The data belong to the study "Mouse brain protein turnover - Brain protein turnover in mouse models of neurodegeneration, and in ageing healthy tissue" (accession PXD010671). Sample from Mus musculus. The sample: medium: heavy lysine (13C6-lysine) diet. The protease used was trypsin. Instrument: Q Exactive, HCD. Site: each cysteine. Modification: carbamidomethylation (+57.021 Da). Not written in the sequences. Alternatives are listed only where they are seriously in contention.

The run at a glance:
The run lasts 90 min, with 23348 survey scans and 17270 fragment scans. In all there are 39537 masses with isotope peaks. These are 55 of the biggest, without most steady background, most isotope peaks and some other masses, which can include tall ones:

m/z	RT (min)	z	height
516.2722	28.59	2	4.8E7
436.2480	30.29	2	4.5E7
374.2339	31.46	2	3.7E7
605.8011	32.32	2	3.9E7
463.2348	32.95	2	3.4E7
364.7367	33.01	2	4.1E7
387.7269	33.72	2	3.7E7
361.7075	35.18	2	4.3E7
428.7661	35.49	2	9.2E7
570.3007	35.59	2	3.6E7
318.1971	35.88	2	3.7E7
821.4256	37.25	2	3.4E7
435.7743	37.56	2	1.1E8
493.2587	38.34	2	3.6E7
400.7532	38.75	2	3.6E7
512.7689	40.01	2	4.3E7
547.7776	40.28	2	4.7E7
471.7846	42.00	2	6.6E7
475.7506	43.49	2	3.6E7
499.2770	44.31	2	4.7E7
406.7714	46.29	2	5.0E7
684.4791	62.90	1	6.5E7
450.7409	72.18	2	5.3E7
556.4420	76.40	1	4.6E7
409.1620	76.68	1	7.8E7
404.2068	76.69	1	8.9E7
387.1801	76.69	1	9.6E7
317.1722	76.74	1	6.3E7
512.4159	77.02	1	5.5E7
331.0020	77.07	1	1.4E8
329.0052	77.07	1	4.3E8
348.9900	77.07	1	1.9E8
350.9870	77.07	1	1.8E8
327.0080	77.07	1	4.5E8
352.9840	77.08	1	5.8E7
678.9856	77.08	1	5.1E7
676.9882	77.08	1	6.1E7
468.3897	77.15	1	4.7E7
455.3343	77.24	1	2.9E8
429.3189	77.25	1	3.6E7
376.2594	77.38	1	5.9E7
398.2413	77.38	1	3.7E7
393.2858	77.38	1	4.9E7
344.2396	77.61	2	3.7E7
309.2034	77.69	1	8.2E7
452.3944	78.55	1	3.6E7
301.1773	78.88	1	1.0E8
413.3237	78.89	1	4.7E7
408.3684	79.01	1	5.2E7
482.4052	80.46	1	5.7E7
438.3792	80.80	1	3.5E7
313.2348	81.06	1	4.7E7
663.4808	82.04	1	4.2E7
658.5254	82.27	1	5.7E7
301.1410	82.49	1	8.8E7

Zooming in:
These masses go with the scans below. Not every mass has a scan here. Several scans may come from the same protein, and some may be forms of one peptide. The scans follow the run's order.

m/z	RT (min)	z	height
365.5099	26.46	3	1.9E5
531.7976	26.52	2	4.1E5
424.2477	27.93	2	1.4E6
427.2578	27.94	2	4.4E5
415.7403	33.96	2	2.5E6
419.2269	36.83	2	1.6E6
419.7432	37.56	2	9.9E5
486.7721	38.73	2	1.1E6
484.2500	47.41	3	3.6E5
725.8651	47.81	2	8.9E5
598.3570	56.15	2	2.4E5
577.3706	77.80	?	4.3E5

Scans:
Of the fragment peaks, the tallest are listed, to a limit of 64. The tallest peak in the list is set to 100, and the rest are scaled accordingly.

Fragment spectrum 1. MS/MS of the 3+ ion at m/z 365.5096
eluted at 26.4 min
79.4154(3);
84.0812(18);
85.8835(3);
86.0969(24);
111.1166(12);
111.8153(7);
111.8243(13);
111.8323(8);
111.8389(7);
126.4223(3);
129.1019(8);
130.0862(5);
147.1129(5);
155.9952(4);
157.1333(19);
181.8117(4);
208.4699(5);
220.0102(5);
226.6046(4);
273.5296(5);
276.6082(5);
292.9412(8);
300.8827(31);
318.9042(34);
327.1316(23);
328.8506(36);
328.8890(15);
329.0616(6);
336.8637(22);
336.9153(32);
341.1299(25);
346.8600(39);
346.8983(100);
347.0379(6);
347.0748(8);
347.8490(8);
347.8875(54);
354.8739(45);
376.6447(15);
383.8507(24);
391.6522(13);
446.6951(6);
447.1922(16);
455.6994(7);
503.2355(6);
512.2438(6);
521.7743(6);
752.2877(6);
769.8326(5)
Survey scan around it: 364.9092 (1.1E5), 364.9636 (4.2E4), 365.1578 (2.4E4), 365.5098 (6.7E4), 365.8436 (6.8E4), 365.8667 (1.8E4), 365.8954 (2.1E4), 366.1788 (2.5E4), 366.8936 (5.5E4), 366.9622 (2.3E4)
Potential peptides:
1. AINSQEAPVK and a calcium ion in place of two protons (+37.947 Da), position not fixed by the fragments (uncertain, 40%)
Source protein: Huntingtin-interacting protein 1-related protein (Hip1r, Q9JKY5), if the peptide is right
Annotation: 84.0812 imm(K-17), 86.0969 imm(L/I), 129.1019 y1-18, 130.0862 y1-17, 147.1129 y1, 157.1333 a2, 446.6951 y8-18^2, 447.1922 y8-17^2, 455.6994 y8^2, 503.2355 y9-18^2, 512.2438 y9^2, 752.2877 b7

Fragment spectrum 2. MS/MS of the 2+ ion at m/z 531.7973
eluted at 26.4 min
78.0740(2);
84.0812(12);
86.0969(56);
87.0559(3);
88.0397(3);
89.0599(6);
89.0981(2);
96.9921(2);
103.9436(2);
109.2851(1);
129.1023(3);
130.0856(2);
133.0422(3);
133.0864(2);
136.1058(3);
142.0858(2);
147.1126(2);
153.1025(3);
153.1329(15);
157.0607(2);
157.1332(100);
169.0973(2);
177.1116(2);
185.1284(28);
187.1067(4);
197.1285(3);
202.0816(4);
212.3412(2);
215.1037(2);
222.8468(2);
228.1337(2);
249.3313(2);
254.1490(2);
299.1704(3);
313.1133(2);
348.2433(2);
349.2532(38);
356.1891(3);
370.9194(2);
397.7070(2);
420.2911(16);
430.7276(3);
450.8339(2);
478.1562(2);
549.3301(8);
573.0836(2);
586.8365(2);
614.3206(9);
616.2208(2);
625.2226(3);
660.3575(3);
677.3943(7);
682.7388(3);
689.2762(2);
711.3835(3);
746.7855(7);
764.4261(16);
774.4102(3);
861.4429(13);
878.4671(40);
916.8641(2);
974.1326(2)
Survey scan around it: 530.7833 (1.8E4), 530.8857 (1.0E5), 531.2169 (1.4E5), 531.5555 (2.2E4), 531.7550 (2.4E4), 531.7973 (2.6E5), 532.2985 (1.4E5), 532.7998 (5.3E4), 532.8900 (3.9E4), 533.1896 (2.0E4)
Potential peptides:
1. AINSQEAPVK[Label:13C(6)] (secure, 99%)
Source protein: Huntingtin-interacting protein 1-related protein (Hip1r, Q9JKY5)
Annotation: 86.0969 imm(L/I), 87.0559 imm(N), 136.1058 y1-17, 153.1329 y1, 157.1332 a2, 169.0973 internal AP, 185.1284 b2, 197.1285 internal PV, 202.0816 internal NS, 228.1337 internal IN, 299.1704 b3, 349.2532 y3, 420.2911 y4, 430.7276 y8-18^2, 549.3301 y5, 660.3575 y6-17, 677.3943 y6, 764.4261 y7, 861.4429 y8-17, 878.4671 y8

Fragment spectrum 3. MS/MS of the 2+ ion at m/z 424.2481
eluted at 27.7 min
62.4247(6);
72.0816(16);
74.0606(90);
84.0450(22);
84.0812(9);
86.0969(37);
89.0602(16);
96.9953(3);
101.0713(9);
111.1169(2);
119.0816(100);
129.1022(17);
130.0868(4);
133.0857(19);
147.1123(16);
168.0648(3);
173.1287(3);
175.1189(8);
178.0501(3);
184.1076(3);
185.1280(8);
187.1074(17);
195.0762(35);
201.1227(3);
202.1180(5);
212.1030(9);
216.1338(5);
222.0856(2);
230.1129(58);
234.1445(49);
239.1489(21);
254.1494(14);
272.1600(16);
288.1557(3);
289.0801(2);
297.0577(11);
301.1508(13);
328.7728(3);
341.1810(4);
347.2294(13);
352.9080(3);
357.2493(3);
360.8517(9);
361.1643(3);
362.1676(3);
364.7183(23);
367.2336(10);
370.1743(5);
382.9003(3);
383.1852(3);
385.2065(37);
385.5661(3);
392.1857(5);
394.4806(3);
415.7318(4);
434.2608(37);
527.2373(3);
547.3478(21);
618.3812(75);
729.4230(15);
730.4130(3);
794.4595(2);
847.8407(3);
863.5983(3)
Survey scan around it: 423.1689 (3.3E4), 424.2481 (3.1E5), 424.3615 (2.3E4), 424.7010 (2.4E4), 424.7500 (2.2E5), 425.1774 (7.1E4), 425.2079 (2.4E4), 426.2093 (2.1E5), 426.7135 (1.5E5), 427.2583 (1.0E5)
Potential peptides:
1. TQAISISK (secure, 99%)
Source protein: Huntingtin-interacting protein 1-related protein (Hip1r, Q9JKY5)
Annotation: 74.0606 a1, 84.0450 imm(Q-17), 84.0812 imm(K-17), 86.0969 imm(L/I), 101.0713 imm(Q), 129.1022 y1-18, 130.0868 y1-17, 147.1123 y1, 173.1287 internal IS-28, 185.1280 internal AI, 201.1227 internal IS, 202.1180 a2, 212.1030 b2-18, 216.1338 y2-18, 230.1129 b2, 234.1445 y2, 254.1494 internal AIS-18, 272.1600 internal AIS, 288.1557 internal SIS, 301.1508 b3, 347.2294 y3, 364.7183 y7-18^2, 415.7318 p-17^2, 434.2608 y4, 547.3478 y5, 618.3812 y6

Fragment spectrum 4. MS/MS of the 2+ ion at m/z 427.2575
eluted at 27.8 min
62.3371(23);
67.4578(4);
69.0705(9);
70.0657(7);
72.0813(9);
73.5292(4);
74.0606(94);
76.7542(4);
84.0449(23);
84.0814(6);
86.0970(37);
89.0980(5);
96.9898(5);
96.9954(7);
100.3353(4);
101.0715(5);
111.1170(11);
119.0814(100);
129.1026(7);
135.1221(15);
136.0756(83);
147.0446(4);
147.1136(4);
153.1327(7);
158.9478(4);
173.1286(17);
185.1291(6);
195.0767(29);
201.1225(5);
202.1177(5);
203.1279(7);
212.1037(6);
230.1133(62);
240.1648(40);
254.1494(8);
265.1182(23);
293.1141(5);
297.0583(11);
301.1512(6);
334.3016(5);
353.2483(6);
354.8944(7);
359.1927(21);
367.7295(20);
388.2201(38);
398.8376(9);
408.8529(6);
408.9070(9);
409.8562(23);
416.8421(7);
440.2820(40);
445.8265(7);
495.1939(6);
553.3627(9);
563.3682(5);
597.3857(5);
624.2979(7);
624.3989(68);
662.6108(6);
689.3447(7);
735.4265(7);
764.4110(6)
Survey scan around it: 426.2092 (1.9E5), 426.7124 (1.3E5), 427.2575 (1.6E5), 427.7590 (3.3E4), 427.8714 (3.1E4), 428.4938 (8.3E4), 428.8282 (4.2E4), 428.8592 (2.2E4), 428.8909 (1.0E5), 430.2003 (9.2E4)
Relative to scan 3, this peptide measures about 6.02 Da heavier. Recurring here: scan 3's b2 and b3. Moved by the same mass: scan 3's y1 to 153.1327, y2 to 240.1648, y3 to 353.2483, y4 to 440.2820, y5 to 553.3627.
Potential peptides:
1. TQAISISK[Label:13C(6)] (secure, 99%)
Source protein: Huntingtin-interacting protein 1-related protein (Hip1r, Q9JKY5)
Annotation: 74.0606 a1, 84.0449 imm(Q-17), 86.0970 imm(L/I), 101.0715 imm(Q), 135.1221 y1-18, 153.1327 y1, 202.1177 a2, 212.1037 b2-18, 230.1133 b2, 240.1648 y2, 301.1512 b3, 353.2483 y3, 367.7295 y7-18^2, 440.2820 y4, 553.3627 y5, 624.3989 y6, 735.4265 y7-17

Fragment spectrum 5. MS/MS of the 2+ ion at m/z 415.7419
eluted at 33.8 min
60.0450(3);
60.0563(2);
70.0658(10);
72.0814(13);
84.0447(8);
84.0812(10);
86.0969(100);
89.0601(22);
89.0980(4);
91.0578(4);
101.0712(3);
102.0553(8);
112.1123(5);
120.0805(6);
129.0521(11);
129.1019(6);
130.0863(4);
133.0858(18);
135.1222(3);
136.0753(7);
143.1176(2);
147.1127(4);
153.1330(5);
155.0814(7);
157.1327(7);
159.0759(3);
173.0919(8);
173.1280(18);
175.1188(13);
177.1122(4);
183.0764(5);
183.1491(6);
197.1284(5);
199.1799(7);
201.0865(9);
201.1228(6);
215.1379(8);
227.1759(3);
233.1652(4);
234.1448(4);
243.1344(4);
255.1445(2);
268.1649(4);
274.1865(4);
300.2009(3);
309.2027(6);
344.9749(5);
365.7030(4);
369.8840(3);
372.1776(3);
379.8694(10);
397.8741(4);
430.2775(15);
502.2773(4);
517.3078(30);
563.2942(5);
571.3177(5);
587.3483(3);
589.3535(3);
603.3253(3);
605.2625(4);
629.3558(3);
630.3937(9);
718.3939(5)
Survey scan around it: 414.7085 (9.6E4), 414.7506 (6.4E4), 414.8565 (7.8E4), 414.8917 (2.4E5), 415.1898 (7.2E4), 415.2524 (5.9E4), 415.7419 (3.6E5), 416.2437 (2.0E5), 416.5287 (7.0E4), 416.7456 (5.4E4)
Potential peptides:
1. EALSGVVR (secure, 99%)
Source protein: Huntingtin-interacting protein 1-related protein (Hip1r, Q9JKY5)
Annotation: 60.0450 imm(S), 72.0814 imm(V), 84.0447 imm(E-18), 86.0969 imm(L/I), 102.0553 a1, 173.0919 a2, 173.1280 internal LS-28, 175.1188 y1, 183.0764 b2-18, 201.0865 b2, 201.1228 internal LS, 274.1865 y2, 430.2775 y4, 517.3078 y5, 630.3937 y6

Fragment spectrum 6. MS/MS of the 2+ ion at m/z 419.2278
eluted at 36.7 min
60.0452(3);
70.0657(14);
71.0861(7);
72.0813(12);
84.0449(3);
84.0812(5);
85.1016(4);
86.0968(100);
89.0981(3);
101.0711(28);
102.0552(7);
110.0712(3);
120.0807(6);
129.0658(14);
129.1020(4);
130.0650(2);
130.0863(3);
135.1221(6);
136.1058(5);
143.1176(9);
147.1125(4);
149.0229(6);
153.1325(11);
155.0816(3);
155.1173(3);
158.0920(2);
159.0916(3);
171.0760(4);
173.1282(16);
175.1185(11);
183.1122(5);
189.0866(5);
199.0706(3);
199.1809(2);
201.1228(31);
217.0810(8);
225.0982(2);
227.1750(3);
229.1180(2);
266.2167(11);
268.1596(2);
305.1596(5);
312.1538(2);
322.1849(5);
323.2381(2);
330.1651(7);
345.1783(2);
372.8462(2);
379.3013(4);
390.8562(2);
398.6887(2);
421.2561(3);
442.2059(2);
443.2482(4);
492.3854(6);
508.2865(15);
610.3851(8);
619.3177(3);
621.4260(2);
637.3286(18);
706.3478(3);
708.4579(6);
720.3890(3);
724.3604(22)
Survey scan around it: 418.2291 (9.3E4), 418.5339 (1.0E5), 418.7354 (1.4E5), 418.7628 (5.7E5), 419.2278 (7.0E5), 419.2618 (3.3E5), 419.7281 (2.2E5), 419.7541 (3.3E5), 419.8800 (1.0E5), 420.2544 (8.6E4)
Potential peptides:
1. LSESVFR (secure, 99%)
Source protein: Huntingtin-interacting protein 1-related protein (Hip1r, Q9JKY5)
Annotation: 60.0452 imm(S), 72.0813 imm(V), 84.0449 imm(E-18), 86.0968 imm(L/I), 102.0552 imm(E), 120.0807 imm(F), 158.0920 y1-17, 173.1282 a2, 175.1185 y1, 183.1122 b2-18, 189.0866 internal SE-28, 199.0706 internal SE-18, 201.1228 b2, 217.0810 internal SE, 305.1596 y2-17, 312.1538 b3-18, 322.1849 y2, 330.1651 b3, 421.2561 y3, 508.2865 y4, 619.3177 y5-18, 637.3286 y5, 706.3478 y6-18, 724.3604 y6

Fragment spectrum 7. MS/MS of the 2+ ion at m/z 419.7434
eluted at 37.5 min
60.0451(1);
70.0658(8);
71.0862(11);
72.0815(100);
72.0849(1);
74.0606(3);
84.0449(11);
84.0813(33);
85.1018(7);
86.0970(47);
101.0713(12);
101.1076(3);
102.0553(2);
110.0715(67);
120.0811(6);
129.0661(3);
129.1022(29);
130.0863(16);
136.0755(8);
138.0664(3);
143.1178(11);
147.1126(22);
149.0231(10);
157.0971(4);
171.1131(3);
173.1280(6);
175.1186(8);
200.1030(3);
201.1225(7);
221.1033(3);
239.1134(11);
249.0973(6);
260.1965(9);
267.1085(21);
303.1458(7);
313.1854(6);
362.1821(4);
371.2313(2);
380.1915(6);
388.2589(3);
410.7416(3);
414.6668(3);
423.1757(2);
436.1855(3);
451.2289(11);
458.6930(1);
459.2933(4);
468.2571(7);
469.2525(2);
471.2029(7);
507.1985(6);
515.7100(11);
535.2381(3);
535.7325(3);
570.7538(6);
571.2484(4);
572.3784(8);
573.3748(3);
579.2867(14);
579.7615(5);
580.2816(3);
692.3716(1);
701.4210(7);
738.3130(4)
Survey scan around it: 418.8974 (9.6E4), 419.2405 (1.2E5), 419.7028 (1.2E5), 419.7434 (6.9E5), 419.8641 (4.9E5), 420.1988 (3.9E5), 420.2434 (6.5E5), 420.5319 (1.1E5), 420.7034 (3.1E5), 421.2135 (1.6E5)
Potential peptides:
1. HELAQLK (secure, 99%)
Source protein: Huntingtin-interacting protein 1-related protein (Hip1r, Q9JKY5)
Annotation: 84.0449 imm(E-18), 84.0813 imm(K-17), 86.0970 imm(L/I), 101.0713 imm(Q), 101.1076 imm(K), 102.0553 imm(E), 110.0715 imm(H), 129.1022 y1-18, 130.0863 y1-17, 147.1126 y1, 200.1030 internal AQ, 239.1134 a2, 249.0973 b2-18, 260.1965 y2, 267.1085 b2, 313.1854 internal LAQ, 362.1821 b3-18, 371.2313 y3-17, 380.1915 b3, 388.2589 y3, 410.7416 p-18^2, 451.2289 b4, 459.2933 y4, 572.3784 y5, 579.2867 b5, 692.3716 b6, 701.4210 y6

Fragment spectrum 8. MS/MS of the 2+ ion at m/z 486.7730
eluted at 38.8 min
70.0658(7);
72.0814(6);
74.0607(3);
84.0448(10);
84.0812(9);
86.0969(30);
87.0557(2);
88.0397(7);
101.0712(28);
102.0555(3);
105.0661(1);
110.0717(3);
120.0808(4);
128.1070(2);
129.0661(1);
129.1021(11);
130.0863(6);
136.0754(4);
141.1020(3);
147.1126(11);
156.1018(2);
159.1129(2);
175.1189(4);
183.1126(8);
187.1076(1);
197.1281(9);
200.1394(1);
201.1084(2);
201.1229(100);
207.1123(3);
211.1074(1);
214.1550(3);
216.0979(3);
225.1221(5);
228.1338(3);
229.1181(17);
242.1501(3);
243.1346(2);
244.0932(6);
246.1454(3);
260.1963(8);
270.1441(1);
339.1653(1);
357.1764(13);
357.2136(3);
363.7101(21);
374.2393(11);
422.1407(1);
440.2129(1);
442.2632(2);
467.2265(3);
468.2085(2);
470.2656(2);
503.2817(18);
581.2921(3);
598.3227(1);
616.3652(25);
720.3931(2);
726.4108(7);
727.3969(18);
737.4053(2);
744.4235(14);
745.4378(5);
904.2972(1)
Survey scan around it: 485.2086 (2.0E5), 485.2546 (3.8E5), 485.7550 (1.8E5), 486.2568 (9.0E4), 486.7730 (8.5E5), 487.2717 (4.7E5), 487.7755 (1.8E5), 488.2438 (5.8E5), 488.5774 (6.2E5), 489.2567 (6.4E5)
Potential peptides:
1. DLQIENLK (secure, 99%)
Source protein: Huntingtin-interacting protein 1-related protein (Hip1r, Q9JKY5)
Annotation: 84.0448 imm(E-18), 84.0812 imm(K-17), 86.0969 imm(L/I), 87.0557 imm(N), 88.0397 a1, 101.0712 imm(Q), 102.0555 imm(E), 129.1021 y1-18, 130.0863 y1-17, 147.1126 y1, 200.1394 internal NL-28, 201.1229 a2, 211.1074 b2-18, 214.1550 internal LQ-28, 216.0979 internal EN-28, 225.1221 internal IE-18, 228.1338 internal NL, 229.1181 b2, 242.1501 internal LQ, 243.1346 internal IE, 244.0932 internal EN, 260.1963 y2, 339.1653 b3-18, 357.1764 b3, 357.2136 y3-17, 363.7101 y6-18^2, 374.2393 y3, 503.2817 y4, 581.2921 b5-18, 616.3652 y5, 726.4108 y6-18, 727.3969 y6-17, 744.4235 y6

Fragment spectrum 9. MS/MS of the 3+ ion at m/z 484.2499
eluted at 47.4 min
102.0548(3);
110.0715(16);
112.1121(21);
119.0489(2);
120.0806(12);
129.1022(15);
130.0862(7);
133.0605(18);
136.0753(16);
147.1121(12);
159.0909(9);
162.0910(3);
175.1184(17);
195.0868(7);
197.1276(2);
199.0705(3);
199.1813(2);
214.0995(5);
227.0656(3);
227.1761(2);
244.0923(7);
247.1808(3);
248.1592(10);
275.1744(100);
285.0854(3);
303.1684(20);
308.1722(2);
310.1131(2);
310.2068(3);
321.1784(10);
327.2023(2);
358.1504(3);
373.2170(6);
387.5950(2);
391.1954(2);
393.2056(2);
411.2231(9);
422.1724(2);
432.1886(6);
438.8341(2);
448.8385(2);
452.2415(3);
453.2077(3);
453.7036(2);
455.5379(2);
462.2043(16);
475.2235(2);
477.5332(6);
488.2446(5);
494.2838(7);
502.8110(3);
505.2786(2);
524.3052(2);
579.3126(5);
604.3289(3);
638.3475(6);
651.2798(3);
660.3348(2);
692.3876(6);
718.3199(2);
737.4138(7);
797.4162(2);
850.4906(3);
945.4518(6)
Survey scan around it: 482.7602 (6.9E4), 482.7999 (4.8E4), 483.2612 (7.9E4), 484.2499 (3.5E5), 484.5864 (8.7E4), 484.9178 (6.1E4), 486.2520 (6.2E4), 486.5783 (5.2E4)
Potential peptides:
1. DQYGHLVNIYTK (secure, 99%)
Source protein: Huntingtin-interacting protein 1-related protein (Hip1r, Q9JKY5)
Annotation: 110.0715 imm(H), 129.1022 y1-18, 130.0862 y1-17, 136.0753 imm(Y), 147.1121 y1, 227.0656 b2-17, 244.0923 b2, 248.1592 y2, 308.1722 internal GHL, 327.2023 internal LVN, 358.1504 internal YGH, 391.1954 internal NIY, 393.2056 y3-18, 411.2231 y3, 494.2838 y8^2, 524.3052 y4, 604.3289 y10^2, 638.3475 y5, 737.4138 y6, 850.4906 y7

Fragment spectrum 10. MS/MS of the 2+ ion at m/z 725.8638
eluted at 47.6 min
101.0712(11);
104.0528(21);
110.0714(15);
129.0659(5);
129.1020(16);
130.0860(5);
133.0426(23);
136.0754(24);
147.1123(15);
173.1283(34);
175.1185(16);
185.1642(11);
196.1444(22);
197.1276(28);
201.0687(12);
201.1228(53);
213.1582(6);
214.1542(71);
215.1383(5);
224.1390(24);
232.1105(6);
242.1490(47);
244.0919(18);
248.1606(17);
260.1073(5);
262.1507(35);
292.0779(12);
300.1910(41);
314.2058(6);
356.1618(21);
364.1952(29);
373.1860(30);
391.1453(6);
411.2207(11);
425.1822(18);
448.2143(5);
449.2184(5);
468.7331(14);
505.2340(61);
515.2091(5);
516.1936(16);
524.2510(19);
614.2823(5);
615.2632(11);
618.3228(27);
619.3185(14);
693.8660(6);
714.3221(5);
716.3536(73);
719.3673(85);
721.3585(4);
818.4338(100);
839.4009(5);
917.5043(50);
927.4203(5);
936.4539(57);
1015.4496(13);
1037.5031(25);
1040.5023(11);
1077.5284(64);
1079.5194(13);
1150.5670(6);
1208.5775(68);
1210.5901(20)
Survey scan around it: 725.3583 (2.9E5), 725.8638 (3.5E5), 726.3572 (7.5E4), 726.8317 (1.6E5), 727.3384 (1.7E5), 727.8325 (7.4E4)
Potential peptides:
1. QLMCVVTLGGESR with an M+1 precursor (probable, 90%)
Source protein: Intercellular adhesion molecule 5 (Icam5, Q60625)
Annotation: 101.0712 a1, 104.0528 imm(M), 133.0426 imm(C(cam)), 173.1283 internal VT-28, 175.1185 y1, 197.1276 internal TL-18, 201.1228 internal VT, 214.1542 a2, 215.1383 internal TL, 224.1390 b2-18, 232.1105 internal CV-28, 242.1490 b2, 244.0919 internal GGE, 260.1073 internal CV, 262.1507 y2, 292.0779 internal MC, 300.1910 internal VVT, 314.2058 internal VTL, 356.1618 b3-17, 373.1860 b3, 391.1453 internal MCV, 448.2143 y4, 505.2340 y5, 515.2091 b4-18, 516.1936 b4-17, 614.2823 b5-18, 615.2632 b5-17, 618.3228 y6, 714.3221 b6-17, 716.3536 p-18^2, 719.3673 y7, 818.4338 y8, 917.5043 y9, 1077.5284 y10, 1208.5775 y11

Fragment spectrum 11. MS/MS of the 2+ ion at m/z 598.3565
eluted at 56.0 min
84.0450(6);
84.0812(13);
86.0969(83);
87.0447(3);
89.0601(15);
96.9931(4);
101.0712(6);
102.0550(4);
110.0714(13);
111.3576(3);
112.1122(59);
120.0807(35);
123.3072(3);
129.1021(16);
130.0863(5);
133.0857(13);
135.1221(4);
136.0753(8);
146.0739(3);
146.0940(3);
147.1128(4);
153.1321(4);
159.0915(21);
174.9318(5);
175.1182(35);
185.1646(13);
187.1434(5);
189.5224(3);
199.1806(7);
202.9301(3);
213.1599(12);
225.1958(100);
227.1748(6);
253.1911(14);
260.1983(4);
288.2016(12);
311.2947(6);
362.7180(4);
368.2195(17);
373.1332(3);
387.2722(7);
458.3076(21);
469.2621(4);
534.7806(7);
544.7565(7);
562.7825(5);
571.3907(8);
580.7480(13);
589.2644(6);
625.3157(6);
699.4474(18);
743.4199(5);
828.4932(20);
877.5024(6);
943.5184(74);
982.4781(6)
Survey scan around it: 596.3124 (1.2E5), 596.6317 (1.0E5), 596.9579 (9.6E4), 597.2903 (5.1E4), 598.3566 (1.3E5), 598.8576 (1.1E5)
Potential peptides:
1. [Delta:H(2)C(2)]-LLDEQLAVLR (probable, 85%)
Source protein: Huntingtin-interacting protein 1-related protein (Hip1r, Q9JKY5)
Annotation: 84.0450 imm(E-18), 86.0969 imm(L/I), 101.0712 imm(Q), 102.0550 imm(E), 112.1122 a1, 175.1182 y1, 185.1646 internal VL-28, 213.1599 internal VL, 225.1958 a2, 253.1911 b2, 288.2016 y2, 368.2195 b3, 373.1332 internal DEQ, 387.2722 y3, 458.3076 y4, 571.3907 y5, 625.3157 b5, 699.4474 y6, 828.4932 y7, 943.5184 y8

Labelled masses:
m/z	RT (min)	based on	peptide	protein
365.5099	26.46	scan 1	AINSQEAPVK and a calcium ion in place of two protons (+37.947 Da), position not fixed by the fragments (only a guess)	Hip1r, if the peptide is right
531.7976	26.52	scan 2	AINSQEAPVK[Label:13C(6)]	Hip1r
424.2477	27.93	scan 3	TQAISISK	Hip1r
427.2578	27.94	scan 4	TQAISISK[Label:13C(6)]	Hip1r
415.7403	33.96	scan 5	EALSGVVR	Hip1r
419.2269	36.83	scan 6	LSESVFR	Hip1r
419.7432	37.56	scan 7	HELAQLK	Hip1r
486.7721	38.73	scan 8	DLQIENLK	Hip1r
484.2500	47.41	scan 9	DQYGHLVNIYTK	Hip1r
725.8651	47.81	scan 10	QLMCVVTLGGESR with an M+1 precursor	Icam5
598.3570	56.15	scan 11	[Delta:H(2)C(2)]-LLDEQLAVLR	Hip1r
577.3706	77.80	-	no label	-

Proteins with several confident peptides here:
- Scans 2, 3, 4, 5, 6, 7, 8, 9 and 11: 8 peptides of Huntingtin-interacting protein 1-related protein (Hip1r, Q9JKY5). These scans cover residues 30-47, 124-135, 189-195, 353-360, 414-420, 557-564 and 616-625 of its 1068 residues. Scan 1 may belong here too.